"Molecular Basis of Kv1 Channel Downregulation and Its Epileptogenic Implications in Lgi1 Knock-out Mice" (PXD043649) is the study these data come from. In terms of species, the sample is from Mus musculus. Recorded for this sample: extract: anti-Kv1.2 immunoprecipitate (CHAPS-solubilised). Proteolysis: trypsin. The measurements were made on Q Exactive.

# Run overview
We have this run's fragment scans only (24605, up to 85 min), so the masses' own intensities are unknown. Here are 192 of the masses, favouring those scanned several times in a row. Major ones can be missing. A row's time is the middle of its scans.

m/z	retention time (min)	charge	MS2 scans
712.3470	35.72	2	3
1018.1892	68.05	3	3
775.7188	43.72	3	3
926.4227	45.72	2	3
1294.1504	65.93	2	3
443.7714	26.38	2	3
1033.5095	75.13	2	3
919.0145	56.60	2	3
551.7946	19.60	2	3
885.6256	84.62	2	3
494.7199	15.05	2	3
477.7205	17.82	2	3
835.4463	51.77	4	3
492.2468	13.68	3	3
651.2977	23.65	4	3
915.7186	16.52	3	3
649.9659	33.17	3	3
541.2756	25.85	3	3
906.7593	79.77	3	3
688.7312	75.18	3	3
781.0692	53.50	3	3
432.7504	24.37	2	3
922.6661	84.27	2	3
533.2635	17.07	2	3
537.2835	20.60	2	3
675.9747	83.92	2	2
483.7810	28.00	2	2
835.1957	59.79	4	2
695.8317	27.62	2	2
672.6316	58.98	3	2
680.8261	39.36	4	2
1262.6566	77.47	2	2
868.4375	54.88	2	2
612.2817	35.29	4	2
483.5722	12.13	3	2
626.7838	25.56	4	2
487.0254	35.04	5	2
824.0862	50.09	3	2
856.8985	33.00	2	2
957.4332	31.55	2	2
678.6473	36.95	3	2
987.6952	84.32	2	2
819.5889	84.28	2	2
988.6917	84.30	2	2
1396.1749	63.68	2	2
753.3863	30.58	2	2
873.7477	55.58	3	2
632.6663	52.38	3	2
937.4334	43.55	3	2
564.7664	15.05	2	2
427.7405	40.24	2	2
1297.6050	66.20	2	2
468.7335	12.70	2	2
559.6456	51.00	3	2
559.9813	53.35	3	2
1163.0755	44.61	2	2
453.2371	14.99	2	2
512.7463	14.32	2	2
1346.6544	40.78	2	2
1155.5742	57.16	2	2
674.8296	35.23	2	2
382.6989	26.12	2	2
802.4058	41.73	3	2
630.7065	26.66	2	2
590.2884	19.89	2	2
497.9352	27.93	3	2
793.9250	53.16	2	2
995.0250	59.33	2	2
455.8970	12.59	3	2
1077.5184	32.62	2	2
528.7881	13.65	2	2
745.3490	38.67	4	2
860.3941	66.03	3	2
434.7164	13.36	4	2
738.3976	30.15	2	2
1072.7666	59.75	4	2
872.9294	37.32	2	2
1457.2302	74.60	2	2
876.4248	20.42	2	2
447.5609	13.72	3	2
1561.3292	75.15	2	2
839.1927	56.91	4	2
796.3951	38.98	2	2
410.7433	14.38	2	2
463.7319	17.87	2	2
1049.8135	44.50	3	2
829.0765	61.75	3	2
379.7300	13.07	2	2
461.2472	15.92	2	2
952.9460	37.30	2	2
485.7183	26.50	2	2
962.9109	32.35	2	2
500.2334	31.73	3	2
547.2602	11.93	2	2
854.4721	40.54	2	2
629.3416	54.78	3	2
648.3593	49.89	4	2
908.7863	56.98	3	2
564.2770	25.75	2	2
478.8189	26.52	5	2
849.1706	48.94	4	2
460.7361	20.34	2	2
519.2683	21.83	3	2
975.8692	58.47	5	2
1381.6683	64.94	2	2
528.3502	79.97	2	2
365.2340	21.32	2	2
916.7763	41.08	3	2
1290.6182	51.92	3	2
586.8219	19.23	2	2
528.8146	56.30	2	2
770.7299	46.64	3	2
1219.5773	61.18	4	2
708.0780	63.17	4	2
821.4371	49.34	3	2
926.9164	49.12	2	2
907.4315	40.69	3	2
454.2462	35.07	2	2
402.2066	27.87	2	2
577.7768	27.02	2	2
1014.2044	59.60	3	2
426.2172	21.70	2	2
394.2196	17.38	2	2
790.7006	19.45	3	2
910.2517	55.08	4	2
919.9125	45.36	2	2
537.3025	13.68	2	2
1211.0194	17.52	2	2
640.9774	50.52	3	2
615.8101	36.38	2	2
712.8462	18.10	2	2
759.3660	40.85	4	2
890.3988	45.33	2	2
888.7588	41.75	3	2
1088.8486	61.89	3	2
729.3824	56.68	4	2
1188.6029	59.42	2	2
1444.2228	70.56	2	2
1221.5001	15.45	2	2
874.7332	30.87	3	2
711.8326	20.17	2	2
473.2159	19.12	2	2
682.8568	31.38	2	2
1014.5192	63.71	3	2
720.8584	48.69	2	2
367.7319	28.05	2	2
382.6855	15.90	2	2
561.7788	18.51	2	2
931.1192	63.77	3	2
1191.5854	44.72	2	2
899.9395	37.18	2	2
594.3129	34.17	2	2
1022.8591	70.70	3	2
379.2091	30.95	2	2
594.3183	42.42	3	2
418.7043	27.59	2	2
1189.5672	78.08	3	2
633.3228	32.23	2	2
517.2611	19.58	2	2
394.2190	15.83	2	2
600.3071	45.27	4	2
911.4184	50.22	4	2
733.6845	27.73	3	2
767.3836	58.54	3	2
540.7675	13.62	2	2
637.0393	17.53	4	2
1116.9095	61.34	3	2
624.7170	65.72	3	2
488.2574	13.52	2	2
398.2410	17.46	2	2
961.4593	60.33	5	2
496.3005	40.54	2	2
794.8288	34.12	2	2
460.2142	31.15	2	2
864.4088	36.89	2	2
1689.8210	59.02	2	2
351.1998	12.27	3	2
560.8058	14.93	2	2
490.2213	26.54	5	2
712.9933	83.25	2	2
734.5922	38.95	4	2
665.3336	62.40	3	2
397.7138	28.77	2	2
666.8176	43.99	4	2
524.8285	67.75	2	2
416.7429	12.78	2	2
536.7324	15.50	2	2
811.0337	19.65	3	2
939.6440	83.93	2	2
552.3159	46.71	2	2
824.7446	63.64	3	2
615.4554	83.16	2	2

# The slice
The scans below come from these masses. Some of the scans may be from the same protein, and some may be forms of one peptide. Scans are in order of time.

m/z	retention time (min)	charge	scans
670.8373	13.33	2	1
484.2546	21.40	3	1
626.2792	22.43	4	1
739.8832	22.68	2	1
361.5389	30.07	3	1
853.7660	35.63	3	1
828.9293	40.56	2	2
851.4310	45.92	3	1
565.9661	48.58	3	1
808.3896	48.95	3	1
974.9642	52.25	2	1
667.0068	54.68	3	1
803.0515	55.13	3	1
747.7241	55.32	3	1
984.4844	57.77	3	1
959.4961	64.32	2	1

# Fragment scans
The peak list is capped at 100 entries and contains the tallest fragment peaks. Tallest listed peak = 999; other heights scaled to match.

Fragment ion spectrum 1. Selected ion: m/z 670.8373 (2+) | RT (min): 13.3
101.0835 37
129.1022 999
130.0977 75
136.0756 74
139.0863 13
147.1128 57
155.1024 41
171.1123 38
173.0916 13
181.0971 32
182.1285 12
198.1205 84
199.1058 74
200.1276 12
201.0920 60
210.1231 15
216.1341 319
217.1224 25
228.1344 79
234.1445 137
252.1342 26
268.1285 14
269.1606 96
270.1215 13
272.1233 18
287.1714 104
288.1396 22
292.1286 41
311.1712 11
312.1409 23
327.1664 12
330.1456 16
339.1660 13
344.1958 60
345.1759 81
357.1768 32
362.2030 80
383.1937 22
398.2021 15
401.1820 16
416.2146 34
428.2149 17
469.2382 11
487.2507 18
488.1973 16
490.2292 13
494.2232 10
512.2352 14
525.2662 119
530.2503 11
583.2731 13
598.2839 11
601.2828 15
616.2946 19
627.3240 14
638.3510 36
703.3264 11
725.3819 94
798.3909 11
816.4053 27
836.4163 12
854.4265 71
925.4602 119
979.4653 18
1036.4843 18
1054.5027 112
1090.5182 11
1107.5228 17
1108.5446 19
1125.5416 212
Proposed peptide: SKAEAESLYQSK
Chance of being right: 99%
Protein: Keratin, type II cytoskeletal 1 (KRT1, P04264, Homo sapiens) (or a close relative), a common contaminant
Identified fragments: 147.1128 -> y1 | 234.1445 -> y2 | 362.2030 -> y3 | 525.2662 -> y4 | 638.3510 -> y5 | 725.3819 -> y6 | 854.4265 -> y7 | 925.4602 -> y8 | 1054.5027 -> y9 | 1125.5416 -> y10 | 627.3240 -> y11(2+) | 216.1341 -> b2 | 287.1714 -> b3 | 416.2146 -> b4 | 487.2507 -> b5 | 616.2946 -> b6 | 703.3264 -> b7 | 816.4053 -> b8 | 979.4653 -> b9 | 1107.5228 -> b10 | 129.1022 -> y1-H2O | 344.1958 -> y3-H2O | 345.1759 -> y3-NH3 | 836.4163 -> y7-H2O | 1036.4843 -> y9-H2O | 198.1205 -> b2-H2O | 199.1058 -> b2-NH3 | 269.1606 -> b3-H2O | 398.2021 -> b4-H2O | 469.2382 -> b5-H2O | 598.2839 -> b6-H2O | 798.3909 -> b8-H2O | 272.1233 -> int(AEA) | 292.1286 -> int(YQ) | 136.0756 -> immonium Y

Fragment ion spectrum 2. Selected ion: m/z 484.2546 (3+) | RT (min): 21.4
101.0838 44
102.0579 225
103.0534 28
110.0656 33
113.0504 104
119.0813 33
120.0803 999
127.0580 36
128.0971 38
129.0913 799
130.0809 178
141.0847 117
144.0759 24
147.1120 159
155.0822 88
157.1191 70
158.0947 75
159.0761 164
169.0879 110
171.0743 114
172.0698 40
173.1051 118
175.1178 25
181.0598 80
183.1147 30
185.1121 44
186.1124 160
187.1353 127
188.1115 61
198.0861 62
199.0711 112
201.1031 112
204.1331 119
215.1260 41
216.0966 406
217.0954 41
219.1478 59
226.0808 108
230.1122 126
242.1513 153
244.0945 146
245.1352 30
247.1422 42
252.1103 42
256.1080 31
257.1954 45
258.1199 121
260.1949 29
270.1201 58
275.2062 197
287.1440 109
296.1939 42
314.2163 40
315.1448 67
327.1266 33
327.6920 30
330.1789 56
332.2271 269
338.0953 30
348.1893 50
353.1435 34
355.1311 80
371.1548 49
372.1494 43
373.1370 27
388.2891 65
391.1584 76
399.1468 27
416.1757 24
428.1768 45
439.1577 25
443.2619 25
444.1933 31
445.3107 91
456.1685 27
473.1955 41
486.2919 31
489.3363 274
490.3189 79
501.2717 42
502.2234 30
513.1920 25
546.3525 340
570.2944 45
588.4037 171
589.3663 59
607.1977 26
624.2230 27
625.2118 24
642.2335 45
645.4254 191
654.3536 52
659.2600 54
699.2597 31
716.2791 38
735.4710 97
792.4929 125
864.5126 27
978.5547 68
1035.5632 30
Proposed peptide: TNAE(+57.02)NEFVTIKK
Chance of being right: 65%
Protein: Keratin, type II cytoskeletal 1 (KRT1, P04264, Homo sapiens) (or a close relative), a common contaminant, if the peptide is right
Identified fragments: 147.1120 -> y1 | 275.2062 -> y2 | 388.2891 -> y3 | 489.3363 -> y4 | 588.4037 -> y5 | 735.4710 -> y6 | 864.5126 -> y7 | 978.5547 -> y8 | 216.0966 -> b2 | 473.1955 -> b4 | 716.2791 -> b6 | 257.1954 -> y2-H2O | 198.0861 -> b2-H2O | 199.0711 -> b2-NH3 | 456.1685 -> b4-NH3 | 699.2597 -> b6-NH3 | 330.1789 -> int(FVT-H2O) | 348.1893 -> int(FVT) | 372.1494 -> int(NAE(+57.02)) | 391.1584 -> int(NEF) | 120.0803 -> immonium F

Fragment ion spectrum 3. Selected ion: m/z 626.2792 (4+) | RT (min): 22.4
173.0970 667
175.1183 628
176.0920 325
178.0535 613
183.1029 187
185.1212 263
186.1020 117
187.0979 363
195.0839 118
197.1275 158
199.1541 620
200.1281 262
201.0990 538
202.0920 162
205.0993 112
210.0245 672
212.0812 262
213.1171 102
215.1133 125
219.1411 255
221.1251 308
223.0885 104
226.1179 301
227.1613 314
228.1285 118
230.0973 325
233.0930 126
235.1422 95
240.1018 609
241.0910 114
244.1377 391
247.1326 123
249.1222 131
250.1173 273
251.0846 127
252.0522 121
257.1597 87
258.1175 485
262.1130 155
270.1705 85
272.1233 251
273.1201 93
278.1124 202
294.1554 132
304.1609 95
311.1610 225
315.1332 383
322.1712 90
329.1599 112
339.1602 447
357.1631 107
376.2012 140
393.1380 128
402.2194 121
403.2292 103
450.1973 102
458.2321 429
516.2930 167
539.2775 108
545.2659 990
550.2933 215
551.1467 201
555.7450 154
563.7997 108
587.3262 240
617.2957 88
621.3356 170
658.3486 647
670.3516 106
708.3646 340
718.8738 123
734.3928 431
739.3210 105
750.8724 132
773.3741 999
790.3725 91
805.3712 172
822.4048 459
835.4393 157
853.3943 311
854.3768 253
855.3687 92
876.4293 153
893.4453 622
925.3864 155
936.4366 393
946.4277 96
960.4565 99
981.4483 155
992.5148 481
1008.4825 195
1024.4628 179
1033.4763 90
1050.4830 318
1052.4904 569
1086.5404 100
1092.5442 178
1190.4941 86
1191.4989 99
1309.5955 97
Proposed peptide: none found

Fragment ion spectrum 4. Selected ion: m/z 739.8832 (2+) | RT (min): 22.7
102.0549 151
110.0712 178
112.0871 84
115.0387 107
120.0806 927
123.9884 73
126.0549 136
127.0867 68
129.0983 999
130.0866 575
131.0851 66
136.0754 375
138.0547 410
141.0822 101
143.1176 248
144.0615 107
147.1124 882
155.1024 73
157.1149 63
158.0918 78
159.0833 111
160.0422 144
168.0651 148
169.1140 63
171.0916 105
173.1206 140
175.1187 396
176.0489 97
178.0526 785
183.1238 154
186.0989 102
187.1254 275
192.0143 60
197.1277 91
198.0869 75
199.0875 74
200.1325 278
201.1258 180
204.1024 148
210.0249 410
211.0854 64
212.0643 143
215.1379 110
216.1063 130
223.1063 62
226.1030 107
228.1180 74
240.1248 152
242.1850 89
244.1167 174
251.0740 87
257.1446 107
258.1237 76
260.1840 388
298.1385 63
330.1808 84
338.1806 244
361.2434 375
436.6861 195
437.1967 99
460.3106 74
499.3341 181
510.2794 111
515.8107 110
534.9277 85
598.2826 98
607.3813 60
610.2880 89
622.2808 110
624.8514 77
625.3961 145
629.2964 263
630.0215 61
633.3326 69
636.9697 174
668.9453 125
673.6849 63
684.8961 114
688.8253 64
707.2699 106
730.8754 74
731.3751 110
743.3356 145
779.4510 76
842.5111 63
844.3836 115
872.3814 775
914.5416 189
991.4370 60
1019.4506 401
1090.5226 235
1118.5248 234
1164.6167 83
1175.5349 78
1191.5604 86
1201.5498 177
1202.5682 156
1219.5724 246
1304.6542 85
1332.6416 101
Proposed peptide: RTNAE(+57.02)NEFVTIK
Chance of being right: 55%
Alternative assignments: (+57.02)-RTNAENEFVTIK (5%)
Protein: Keratin, type II cytoskeletal 1 (KRT1, P04264, Homo sapiens) (or a close relative), a common contaminant, if the peptide is right
Identified fragments, assuming the first: 147.1124 -> y1 | 361.2434 -> y3 | 460.3106 -> y4 | 607.3813 -> y5 | 629.2964 -> b5 | 743.3356 -> b6 | 872.3814 -> b7 | 1019.4506 -> b8 | 1118.5248 -> b9 | 1219.5724 -> b10 | 610.2880 -> b10(2+) | 1332.6416 -> b11 | 130.0866 -> y1-NH3 | 242.1850 -> y2-H2O | 1090.5226 -> y9-NH3 | 1304.6542 -> y11-H2O | 1201.5498 -> b10-H2O | 844.3836 -> a7 | 730.8754 -> p-H2O(2+) | 731.3751 -> p-NH3(2+) | 102.0549 -> immonium E | 112.0871 -> immonium R-NH3 | 120.0806 -> immonium F

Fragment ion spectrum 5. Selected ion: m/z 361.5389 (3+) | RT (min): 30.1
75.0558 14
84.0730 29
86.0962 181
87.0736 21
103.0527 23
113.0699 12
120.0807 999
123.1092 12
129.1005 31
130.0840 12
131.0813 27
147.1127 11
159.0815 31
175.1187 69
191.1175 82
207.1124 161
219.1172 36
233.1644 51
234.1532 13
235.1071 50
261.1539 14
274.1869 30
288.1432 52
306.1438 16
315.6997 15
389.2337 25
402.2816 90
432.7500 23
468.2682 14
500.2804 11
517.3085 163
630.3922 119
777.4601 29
Proposed peptide: FASFIDKVR
Chance of being right: 99%
Protein: Keratin, type II cytoskeletal 1 (KRT1, P04264, Homo sapiens) (or a close relative), a common contaminant
Identified fragments: 175.1187 -> y1 | 274.1869 -> y2 | 402.2816 -> y3 | 517.3085 -> y4 | 630.3922 -> y5 | 315.6997 -> y5(2+) | 777.4601 -> y6 | 389.2337 -> y6(2+) | 432.7500 -> y7(2+) | 468.2682 -> y8(2+) | 306.1438 -> b3 | 500.2804 -> y4-NH3 | 191.1175 -> a2 | 207.1124 -> int(SF-CO) | 235.1071 -> int(SF) | 86.0962 -> immonium L/I | 120.0807 -> immonium F

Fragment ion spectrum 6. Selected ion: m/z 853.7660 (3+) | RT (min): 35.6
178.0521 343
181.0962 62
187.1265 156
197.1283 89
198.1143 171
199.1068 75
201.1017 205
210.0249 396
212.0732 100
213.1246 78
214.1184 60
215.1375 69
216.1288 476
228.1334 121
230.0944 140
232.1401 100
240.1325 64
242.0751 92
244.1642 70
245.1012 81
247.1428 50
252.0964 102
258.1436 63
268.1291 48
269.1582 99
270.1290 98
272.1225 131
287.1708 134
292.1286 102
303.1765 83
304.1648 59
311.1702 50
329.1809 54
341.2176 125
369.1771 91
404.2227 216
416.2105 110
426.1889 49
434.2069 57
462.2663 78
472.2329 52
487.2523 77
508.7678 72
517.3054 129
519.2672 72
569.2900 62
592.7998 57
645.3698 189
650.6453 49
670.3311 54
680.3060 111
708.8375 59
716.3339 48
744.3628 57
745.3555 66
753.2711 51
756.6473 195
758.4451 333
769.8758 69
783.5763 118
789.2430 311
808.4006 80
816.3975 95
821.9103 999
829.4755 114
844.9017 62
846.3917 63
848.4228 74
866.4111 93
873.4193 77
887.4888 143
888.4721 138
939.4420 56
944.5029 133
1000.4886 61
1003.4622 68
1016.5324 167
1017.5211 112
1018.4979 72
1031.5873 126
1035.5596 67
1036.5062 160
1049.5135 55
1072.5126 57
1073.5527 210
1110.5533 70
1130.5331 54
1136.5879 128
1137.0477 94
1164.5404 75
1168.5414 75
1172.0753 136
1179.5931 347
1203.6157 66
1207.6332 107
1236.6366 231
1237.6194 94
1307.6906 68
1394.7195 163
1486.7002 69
Proposed peptide: not identified

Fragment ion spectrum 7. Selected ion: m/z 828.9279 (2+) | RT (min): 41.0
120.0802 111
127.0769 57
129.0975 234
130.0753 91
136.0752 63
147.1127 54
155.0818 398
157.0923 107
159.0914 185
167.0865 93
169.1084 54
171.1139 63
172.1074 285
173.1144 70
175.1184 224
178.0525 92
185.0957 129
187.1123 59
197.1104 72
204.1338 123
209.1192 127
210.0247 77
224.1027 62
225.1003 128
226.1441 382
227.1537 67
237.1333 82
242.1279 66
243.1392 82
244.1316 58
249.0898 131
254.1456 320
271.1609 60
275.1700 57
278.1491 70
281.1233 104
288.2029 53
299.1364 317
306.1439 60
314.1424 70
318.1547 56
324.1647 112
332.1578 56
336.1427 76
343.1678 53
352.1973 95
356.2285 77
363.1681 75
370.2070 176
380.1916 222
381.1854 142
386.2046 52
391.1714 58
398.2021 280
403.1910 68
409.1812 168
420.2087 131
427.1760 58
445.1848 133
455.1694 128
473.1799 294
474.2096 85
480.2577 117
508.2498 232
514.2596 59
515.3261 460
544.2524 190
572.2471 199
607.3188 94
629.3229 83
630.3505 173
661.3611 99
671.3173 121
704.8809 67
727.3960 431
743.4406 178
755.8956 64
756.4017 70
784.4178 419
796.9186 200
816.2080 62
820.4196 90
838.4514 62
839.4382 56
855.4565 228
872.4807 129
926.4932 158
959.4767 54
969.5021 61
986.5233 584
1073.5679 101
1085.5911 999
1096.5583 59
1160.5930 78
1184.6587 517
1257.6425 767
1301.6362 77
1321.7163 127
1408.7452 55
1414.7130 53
Proposed peptide: M(+15.99)TSHVVNEIDNILR
Chance of being right: 99%
Protein: Voltage-gated potassium channel subunit beta-1 (Kcnab1, P63143)
Identified fragments: 175.1184 -> y1 | 288.2029 -> y2 | 515.3261 -> y4 | 630.3505 -> y5 | 743.4406 -> y6 | 872.4807 -> y7 | 986.5233 -> y8 | 1085.5911 -> y9 | 1184.6587 -> y10 | 1321.7163 -> y11 | 661.3611 -> y11(2+) | 1408.7452 -> y12 | 704.8809 -> y12(2+) | 249.0898 -> b2 | 473.1799 -> b4 | 572.2471 -> b5 | 671.3173 -> b6 | 855.4565 -> y7-NH3 | 969.5021 -> y8-NH3 | 409.1812 -> b4-CH4SO | 455.1694 -> b4-H2O | 508.2498 -> b5-CH4SO | 607.3188 -> b6-CH4SO | 445.1848 -> a4 | 544.2524 -> a5 | 796.9186 -> p-CH4SO(2+) | 324.1647 -> int(SHV)

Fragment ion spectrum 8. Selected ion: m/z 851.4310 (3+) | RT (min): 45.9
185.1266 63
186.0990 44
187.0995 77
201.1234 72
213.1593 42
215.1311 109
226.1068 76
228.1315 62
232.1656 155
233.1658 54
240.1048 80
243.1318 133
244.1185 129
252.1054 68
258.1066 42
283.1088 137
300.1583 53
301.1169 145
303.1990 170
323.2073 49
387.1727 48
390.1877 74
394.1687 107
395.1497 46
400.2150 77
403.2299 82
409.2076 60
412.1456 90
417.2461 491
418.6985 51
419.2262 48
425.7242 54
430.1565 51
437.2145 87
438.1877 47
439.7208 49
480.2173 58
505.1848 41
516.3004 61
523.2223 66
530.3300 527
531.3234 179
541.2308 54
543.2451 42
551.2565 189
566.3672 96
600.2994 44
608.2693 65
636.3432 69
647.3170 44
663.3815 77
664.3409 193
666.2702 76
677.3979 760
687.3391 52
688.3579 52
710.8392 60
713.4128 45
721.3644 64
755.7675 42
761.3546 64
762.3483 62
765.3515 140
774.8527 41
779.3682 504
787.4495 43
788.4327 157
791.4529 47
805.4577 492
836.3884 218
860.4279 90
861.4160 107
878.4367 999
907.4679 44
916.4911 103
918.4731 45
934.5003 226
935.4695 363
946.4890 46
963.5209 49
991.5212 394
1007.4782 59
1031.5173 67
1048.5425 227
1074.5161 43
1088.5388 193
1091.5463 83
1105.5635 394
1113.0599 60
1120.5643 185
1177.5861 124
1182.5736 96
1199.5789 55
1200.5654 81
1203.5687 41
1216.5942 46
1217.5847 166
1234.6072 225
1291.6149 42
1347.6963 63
Proposed peptide: LGEHNIN(+0.98)VLEGNEQFIDAANIIK
Chance of being right: 99%
Protein: trypsin (Try10, Q792Z1)
Identified fragments: 688.3579 -> y12(2+) | 300.1583 -> b3 | 437.2145 -> b4 | 551.2565 -> b5 | 664.3409 -> b6 | 779.3682 -> b7 | 390.1877 -> b7(2+) | 878.4367 -> b8 | 439.7208 -> b8(2+) | 991.5212 -> b9 | 1120.5643 -> b10 | 1177.5861 -> b11 | 710.8392 -> b13(2+) | 647.3170 -> b6-NH3 | 761.3546 -> b7-H2O | 762.3483 -> b7-NH3 | 860.4279 -> b8-H2O | 861.4160 -> b8-NH3 | 636.3432 -> a6 | 963.5209 -> a9 | 258.1066 -> int(DAA) | 301.1169 -> int(EGN) | 430.1565 -> int(EGNE) | 480.2173 -> int(HNIN(+0.98))

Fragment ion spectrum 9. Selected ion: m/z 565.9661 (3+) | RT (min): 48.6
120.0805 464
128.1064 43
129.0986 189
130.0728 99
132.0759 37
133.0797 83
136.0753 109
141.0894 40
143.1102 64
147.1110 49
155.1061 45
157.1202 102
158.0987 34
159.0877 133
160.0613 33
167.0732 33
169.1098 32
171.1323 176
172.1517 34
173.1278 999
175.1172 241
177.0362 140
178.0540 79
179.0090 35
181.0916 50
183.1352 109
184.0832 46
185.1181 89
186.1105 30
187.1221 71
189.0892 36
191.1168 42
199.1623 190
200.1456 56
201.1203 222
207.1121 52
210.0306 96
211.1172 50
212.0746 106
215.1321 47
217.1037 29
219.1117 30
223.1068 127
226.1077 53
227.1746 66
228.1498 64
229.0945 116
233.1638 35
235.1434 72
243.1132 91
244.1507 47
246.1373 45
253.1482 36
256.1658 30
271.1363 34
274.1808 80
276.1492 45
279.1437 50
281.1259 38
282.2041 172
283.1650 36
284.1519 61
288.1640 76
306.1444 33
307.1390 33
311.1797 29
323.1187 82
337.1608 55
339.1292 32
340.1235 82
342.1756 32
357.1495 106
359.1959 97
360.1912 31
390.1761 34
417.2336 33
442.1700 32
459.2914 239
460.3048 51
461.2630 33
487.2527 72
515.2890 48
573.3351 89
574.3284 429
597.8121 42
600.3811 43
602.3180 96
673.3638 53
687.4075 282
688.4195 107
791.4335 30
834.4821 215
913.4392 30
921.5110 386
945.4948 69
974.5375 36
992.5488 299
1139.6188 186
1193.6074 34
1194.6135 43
Proposed peptide: SLNNQFASFID(+57.02)KVR
Chance of being right: 55%
Alternative assignments: SLNNQFASFIDK(+57.02)VR (20%)
Protein: Keratin, type II cytoskeletal 1 (KRT1, P04264, Homo sapiens) (or a close relative), a common contaminant, if the peptide is right
Identified fragments, assuming the first: 175.1172 -> y1 | 574.3284 -> y4 | 687.4075 -> y5 | 834.4821 -> y6 | 921.5110 -> y7 | 461.2630 -> y7(2+) | 992.5488 -> y8 | 1139.6188 -> y9 | 201.1203 -> b2 | 974.5375 -> y8-H2O | 173.1278 -> a2 | 306.1444 -> int(FAS) | 342.1756 -> int(LNN) | 357.1495 -> int(NNQ) | 390.1761 -> int(NQF) | 120.0805 -> immonium F

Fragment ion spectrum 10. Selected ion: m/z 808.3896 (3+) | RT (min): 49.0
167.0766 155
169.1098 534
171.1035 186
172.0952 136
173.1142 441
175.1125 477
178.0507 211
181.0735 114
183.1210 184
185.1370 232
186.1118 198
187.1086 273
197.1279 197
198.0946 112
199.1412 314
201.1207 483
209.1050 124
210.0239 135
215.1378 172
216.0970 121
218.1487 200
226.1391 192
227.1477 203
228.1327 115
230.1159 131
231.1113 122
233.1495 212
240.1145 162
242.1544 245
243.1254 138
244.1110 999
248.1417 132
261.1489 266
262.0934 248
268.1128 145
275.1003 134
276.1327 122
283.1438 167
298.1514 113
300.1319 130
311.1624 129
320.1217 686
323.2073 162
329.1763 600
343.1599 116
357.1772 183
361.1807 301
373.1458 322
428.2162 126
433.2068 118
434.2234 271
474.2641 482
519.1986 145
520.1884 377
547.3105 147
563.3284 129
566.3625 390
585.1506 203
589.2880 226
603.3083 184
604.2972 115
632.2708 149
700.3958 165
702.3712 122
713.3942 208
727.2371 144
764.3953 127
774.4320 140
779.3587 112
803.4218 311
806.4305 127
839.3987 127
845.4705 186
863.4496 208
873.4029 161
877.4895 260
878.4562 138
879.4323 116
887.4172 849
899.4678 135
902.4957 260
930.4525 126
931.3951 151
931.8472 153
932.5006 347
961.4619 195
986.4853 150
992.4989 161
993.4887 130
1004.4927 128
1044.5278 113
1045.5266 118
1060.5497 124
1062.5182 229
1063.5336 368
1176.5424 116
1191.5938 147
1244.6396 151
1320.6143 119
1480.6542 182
Proposed peptide: QFNM(+15.99)IPPVC(+57.02)EQAEYHLFQR
Chance of being right: 90%
Protein: Voltage-gated potassium channel subunit beta-1 (Kcnab1, P63143)
Identified fragments: 563.3284 -> y4 | 700.3958 -> y5 | 863.4496 -> y6 | 992.4989 -> y7 | 1063.5336 -> y8 | 1191.5938 -> y9 | 1320.6143 -> y10 | 1480.6542 -> y11 | 887.4172 -> y14(2+) | 276.1327 -> b2 | 1045.5266 -> y8-H2O | 373.1458 -> b3-NH3 | 519.1986 -> b4-H2O | 520.1884 -> b4-NH3 | 248.1417 -> a2

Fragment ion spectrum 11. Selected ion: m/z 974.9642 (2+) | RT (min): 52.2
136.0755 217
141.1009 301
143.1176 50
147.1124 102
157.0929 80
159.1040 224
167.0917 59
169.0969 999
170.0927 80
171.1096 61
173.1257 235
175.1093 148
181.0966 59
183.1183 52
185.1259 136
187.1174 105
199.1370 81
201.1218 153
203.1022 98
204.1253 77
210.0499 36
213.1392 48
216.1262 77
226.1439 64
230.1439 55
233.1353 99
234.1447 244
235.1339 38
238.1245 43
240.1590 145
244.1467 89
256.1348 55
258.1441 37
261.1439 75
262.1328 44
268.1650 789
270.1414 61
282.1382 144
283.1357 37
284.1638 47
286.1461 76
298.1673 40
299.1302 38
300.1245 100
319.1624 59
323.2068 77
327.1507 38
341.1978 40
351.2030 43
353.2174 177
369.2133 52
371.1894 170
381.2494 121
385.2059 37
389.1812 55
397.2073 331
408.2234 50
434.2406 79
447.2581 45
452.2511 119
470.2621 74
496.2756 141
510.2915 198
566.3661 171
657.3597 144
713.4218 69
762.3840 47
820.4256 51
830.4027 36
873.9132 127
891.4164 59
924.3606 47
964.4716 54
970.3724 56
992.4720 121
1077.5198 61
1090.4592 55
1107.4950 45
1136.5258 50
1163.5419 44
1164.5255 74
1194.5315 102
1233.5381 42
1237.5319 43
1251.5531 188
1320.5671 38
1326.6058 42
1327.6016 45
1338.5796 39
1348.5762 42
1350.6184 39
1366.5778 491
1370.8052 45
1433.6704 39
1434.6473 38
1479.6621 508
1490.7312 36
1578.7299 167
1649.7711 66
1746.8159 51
Proposed peptide: GLPQLFC(+57.02)SSSC(+57.02)LTTYSK
Chance of being right: 90%
Alternative assignments: GLPLQFC(+57.02)SSSC(+57.02)LTTYSK (5%)
Protein: Zinc finger MYM-type protein 3 (Zmym3, Q9JLM4)
Identified fragments, assuming the first: 147.1124 -> y1 | 234.1447 -> y2 | 397.2073 -> y3 | 268.1650 -> b3 | 1237.5319 -> b11 | 1350.6184 -> b12 | 1434.6473 -> b13-NH3 | 143.1176 -> a2 | 136.0755 -> immonium Y

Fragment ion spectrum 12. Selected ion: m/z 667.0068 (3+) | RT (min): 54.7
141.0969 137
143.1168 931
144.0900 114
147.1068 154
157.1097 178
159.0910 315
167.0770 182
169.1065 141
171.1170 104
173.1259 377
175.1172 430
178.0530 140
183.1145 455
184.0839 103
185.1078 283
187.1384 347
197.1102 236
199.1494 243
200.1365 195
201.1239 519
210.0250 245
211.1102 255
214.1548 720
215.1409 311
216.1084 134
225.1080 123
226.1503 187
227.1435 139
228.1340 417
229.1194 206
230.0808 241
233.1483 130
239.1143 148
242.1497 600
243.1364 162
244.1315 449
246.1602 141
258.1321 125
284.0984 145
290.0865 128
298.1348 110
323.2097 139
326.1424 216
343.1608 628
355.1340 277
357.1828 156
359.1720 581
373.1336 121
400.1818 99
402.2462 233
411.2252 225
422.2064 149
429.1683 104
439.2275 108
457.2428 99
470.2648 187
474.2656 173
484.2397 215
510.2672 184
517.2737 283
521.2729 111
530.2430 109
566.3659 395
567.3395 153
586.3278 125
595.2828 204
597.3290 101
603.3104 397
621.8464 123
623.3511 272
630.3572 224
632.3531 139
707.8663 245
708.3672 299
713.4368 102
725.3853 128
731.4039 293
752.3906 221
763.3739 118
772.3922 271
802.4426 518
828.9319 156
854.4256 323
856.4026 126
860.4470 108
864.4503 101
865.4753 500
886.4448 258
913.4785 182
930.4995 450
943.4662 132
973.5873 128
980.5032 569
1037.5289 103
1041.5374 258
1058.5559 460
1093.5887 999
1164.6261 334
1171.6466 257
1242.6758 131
Proposed peptide: LNDLED(+57.02)ALQQAKEDLAR
Chance of being right: 85%
Alternative assignments: LNDLE(+57.02)DALQQAKEDLAR (5%)
Protein: Keratin, type II cytoskeletal 1 (KRT1, P04264, Homo sapiens) (or a close relative), a common contaminant
Identified fragments, assuming the first: 175.1172 -> y1 | 246.1602 -> y2 | 474.2656 -> y4 | 603.3104 -> y5 | 731.4039 -> y6 | 802.4426 -> y7 | 930.4995 -> y8 | 1058.5559 -> y9 | 1171.6466 -> y10 | 586.3278 -> y10(2+) | 1242.6758 -> y11 | 621.8464 -> y11(2+) | 707.8663 -> y12(2+) | 772.3922 -> y13(2+) | 828.9319 -> y14(2+) | 886.4448 -> y15(2+) | 943.4662 -> y16(2+) | 228.1340 -> b2 | 343.1608 -> b3 | 763.3739 -> b13(2+) | 157.1097 -> y1-H2O | 457.2428 -> y4-NH3 | 913.4785 -> y8-NH3 | 1041.5374 -> y9-NH3 | 521.2729 -> y9-NH3(2+) | 211.1102 -> b2-NH3 | 200.1365 -> a2 | 373.1336 -> int(ED(+57.02)A) | 708.3672 -> y12(2+) 13C

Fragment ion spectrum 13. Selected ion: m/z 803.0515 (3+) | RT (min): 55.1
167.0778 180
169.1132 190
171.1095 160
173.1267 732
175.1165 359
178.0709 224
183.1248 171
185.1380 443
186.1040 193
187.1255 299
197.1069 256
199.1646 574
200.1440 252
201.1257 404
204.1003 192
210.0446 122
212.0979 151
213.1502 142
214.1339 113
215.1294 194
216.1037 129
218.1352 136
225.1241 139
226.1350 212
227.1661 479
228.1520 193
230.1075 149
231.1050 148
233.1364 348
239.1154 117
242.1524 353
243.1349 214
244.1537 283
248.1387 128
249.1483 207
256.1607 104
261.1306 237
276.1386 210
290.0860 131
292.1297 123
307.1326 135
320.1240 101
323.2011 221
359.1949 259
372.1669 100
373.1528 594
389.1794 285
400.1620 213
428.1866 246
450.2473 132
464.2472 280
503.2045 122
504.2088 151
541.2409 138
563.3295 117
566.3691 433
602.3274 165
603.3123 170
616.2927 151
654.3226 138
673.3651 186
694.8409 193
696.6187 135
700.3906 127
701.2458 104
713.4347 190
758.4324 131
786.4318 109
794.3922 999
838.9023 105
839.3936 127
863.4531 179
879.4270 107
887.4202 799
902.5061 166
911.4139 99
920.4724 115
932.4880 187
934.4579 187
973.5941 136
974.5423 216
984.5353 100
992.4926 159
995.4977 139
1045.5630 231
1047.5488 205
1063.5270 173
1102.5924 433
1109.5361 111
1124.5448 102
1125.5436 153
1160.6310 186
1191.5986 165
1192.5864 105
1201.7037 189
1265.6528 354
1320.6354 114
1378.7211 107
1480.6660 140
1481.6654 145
Against scan 10, this peptide measures about 16.01 Da lighter. Shared peaks include scan 10's y5, y6, y7, y8, y9, y10, y11 and y14(2+).
Proposed peptide: QFNMIPPVC(+57.02)EQAEYHLFQR
Chance of being right: 99%
Protein: Voltage-gated potassium channel subunit beta-1 (Kcnab1, P63143)
Identified fragments: 175.1165 -> y1 | 450.2473 -> y3 | 563.3295 -> y4 | 700.3906 -> y5 | 863.4531 -> y6 | 992.4926 -> y7 | 1063.5270 -> y8 | 1191.5986 -> y9 | 1320.6354 -> y10 | 1480.6660 -> y11 | 838.9023 -> y13(2+) | 887.4202 -> y14(2+) | 276.1386 -> b2 | 372.1669 -> b3-H2O | 373.1528 -> b3-NH3 | 503.2045 -> b4-H2O | 616.2927 -> b5-H2O | 248.1387 -> a2 | 1481.6654 -> y11 13C

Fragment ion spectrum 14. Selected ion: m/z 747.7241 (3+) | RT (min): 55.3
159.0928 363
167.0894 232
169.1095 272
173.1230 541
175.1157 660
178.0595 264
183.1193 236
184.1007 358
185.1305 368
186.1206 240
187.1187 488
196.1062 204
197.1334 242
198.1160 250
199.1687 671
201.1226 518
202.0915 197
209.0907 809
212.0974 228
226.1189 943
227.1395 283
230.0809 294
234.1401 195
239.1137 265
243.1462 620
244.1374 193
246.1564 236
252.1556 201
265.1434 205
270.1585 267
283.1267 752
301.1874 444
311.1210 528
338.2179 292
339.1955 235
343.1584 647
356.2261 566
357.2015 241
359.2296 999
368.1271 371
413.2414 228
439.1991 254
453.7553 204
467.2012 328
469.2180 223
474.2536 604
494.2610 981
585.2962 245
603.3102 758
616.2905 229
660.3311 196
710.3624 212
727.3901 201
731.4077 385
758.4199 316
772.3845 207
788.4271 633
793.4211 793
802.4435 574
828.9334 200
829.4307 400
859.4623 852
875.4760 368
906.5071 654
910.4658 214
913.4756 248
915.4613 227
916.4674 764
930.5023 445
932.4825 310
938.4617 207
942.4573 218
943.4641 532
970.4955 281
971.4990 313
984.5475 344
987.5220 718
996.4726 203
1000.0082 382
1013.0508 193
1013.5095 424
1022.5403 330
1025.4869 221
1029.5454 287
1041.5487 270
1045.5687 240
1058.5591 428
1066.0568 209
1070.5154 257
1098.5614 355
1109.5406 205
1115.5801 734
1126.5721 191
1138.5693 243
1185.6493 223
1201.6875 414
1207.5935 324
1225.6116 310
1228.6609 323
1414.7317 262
Proposed peptide: NKLNDLEDALQQAKED(+57.02)LAR
Chance of being right: 30%
Alternative assignments: NKLNDLEDALQQAKE(+57.02)DLAR (30%); NKLNDLEDALQQAK(+57.02)EDLAR (15%)
Protein: Keratin, type II cytoskeletal 1 (KRT1, P04264, Homo sapiens) (or a close relative), a common contaminant, if the peptide is right
Identified fragments, assuming the first: 175.1157 -> y1 | 246.1564 -> y2 | 660.3311 -> y5 | 788.4271 -> y6 | 859.4623 -> y7 | 987.5220 -> y8 | 494.2610 -> y8(2+) | 1115.5801 -> y9 | 1228.6609 -> y10 | 1414.7317 -> y12 | 772.3845 -> y13(2+) | 828.9334 -> y14(2+) | 943.4641 -> y16(2+) | 1000.0082 -> y17(2+) | 243.1462 -> b2 | 356.2261 -> b3 | 585.2962 -> b5 | 942.4573 -> b8 | 1126.5721 -> b10 | 970.4955 -> y8-NH3 | 1098.5614 -> y9-NH3 | 226.1189 -> b2-NH3 | 338.2179 -> b3-H2O | 996.4726 -> b9-NH3 | 1109.5406 -> b10-NH3 | 343.1584 -> int(LND) | 971.4990 -> y8-NH3 13C

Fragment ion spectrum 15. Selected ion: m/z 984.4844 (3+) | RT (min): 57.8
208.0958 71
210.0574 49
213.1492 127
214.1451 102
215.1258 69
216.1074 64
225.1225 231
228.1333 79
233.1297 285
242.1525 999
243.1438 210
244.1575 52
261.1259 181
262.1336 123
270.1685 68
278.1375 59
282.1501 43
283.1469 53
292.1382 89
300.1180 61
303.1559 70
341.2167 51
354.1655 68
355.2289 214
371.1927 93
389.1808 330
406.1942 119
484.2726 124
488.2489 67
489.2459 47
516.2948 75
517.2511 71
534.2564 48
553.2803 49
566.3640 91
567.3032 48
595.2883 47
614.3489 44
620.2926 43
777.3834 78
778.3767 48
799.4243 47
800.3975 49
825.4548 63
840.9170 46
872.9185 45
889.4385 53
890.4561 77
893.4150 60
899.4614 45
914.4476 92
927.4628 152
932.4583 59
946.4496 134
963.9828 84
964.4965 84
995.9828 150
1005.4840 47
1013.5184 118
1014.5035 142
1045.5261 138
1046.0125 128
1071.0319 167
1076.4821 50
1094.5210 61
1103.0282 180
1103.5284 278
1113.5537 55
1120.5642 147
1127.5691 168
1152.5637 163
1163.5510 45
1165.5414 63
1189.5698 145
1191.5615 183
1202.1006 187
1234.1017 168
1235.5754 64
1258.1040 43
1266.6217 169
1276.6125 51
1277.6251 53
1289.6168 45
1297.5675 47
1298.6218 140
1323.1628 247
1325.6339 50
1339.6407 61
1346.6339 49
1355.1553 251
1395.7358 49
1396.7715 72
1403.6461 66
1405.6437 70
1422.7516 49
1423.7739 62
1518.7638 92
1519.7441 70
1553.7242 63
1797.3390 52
Proposed peptide: LQLEYVDVVFANRPDSNTPM(+15.99)EEIVR at M+1
Chance of being right: 99%
Protein: Voltage-gated potassium channel subunit beta-1 (Kcnab1, P63143)
Identified fragments: 889.4385 -> y7 | 1191.5615 -> y10 | 1403.6461 -> y12 | 872.9185 -> y15(2+) | 946.4496 -> y16(2+) | 995.9828 -> y17(2+) | 1045.5261 -> y18(2+) | 1103.0282 -> y19(2+) | 1152.5637 -> y20(2+) | 1234.1017 -> y21(2+) | 1298.6218 -> y22(2+) | 1355.1553 -> y23(2+) | 242.1525 -> b2 | 355.2289 -> b3 | 484.2726 -> b4 | 1127.5691 -> y10-CH4SO | 1339.6407 -> y12-CH4SO | 840.9170 -> y15-CH4SO(2+) | 914.4476 -> y16-CH4SO(2+) | 963.9828 -> y17-CH4SO(2+) | 1013.5184 -> y18-CH4SO(2+) | 1094.5210 -> y19-NH3(2+) | 1120.5642 -> y20-CH4SO(2+) | 1202.1006 -> y21-CH4SO(2+) | 1266.6217 -> y22-CH4SO(2+) | 1289.6168 -> y22-H2O(2+) | 1323.1628 -> y23-CH4SO(2+) | 1346.6339 -> y23-NH3(2+) | 225.1225 -> b2-NH3 | 1071.0319 -> b19-H2O(2+) | 300.1180 -> int(PDS) | 371.1927 -> int(QLE) | 406.1942 -> int(LEY) | 534.2564 -> int(QLEY) | 1103.5284 -> y19(2+) 13C

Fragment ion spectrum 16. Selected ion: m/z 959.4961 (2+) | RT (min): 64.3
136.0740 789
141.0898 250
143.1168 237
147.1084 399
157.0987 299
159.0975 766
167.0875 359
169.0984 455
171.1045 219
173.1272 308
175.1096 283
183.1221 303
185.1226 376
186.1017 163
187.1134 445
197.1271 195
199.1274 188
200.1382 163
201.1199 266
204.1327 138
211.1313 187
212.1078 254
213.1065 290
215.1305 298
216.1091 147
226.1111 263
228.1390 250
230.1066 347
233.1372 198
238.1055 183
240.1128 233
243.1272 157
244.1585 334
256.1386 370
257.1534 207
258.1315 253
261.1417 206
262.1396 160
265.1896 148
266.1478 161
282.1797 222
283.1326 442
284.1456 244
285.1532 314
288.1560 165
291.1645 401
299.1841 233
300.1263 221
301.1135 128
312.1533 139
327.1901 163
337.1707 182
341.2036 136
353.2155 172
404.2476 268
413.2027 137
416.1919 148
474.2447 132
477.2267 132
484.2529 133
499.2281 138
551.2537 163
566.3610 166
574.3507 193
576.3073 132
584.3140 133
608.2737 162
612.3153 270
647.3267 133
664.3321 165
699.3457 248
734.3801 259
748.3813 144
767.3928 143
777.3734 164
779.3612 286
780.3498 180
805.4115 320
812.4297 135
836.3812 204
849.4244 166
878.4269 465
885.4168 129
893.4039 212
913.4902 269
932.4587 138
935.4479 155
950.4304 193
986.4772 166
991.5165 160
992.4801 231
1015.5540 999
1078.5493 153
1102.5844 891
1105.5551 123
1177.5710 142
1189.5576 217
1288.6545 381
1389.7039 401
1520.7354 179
Proposed peptide: IGVGAMTWSPLAC(+57.02)GIISGK
Chance of being right: 99%
Protein: Voltage-gated potassium channel subunit beta-1 (Kcnab1, P63143)
Identified fragments: 204.1327 -> y2 | 291.1645 -> y3 | 404.2476 -> y4 | 574.3507 -> y6 | 734.3801 -> y7 | 805.4115 -> y8 | 1015.5540 -> y10 | 1102.5844 -> y11 | 1288.6545 -> y12 | 1389.7039 -> y13 | 1520.7354 -> y14 | 612.3153 -> b7-H2O | 885.4168 -> b9-H2O | 143.1168 -> a2 | 282.1797 -> int(PLA) | 285.1532 -> int(GVGA) | 484.2529 -> int(WSPL) | 499.2281 -> int(PLAC(+57.02)G)

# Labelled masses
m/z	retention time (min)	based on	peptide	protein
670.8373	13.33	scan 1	SKAEAESLYQSK	KRT1 of Homo sapiens (or a close relative), a contaminant
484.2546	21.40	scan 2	TNAE(+57.02)NEFVTIKK (uncertain)	KRT1 of Homo sapiens (or a close relative), a contaminant, if the peptide is right
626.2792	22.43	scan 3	unlabelled	-
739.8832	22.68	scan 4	RTNAE(+57.02)NEFVTIK (uncertain)	KRT1 of Homo sapiens (or a close relative), a contaminant, if the peptide is right
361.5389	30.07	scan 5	FASFIDKVR	KRT1 of Homo sapiens (or a close relative), a contaminant
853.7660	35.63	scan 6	unlabelled	-
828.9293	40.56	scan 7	M(+15.99)TSHVVNEIDNILR	Kcnab1
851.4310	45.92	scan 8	LGEHNIN(+0.98)VLEGNEQFIDAANIIK	Try10
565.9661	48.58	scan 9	SLNNQFASFID(+57.02)KVR (uncertain)	KRT1 of Homo sapiens (or a close relative), a contaminant, if the peptide is right
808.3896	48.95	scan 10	QFNM(+15.99)IPPVC(+57.02)EQAEYHLFQR	Kcnab1
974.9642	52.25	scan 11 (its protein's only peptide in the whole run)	GLPQLFC(+57.02)SSSC(+57.02)LTTYSK	Zmym3 (rests on one peptide)
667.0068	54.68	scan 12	LNDLED(+57.02)ALQQAKEDLAR (site uncertain)	KRT1 of Homo sapiens (or a close relative), a contaminant
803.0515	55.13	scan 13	QFNMIPPVC(+57.02)EQAEYHLFQR	Kcnab1
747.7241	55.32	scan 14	NKLNDLEDALQQAKED(+57.02)LAR (only a guess)	KRT1 of Homo sapiens (or a close relative), a contaminant, if the peptide is right
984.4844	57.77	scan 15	LQLEYVDVVFANRPDSNTPM(+15.99)EEIVR at M+1	Kcnab1
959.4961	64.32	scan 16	IGVGAMTWSPLAC(+57.02)GIISGK	Kcnab1

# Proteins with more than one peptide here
- Scans 1, 5 and 12: 3 peptides of Keratin, type II cytoskeletal 1 (KRT1, P04264, Homo sapiens), a common contaminant. These scans cover residues 191-199, 365-376 and 444-460 of its 644 residues. 1 of the peptides could also come from a close relative. Scans 2, 4, 9 and 14 may belong here too.
- Scans 7, 10, 13, 15 and 16: 4 peptides of Voltage-gated potassium channel subunit beta-1 (Kcnab1, P63143). These scans cover residues 181-205, 238-256, 270-288 and 377-390 of its 401 residues.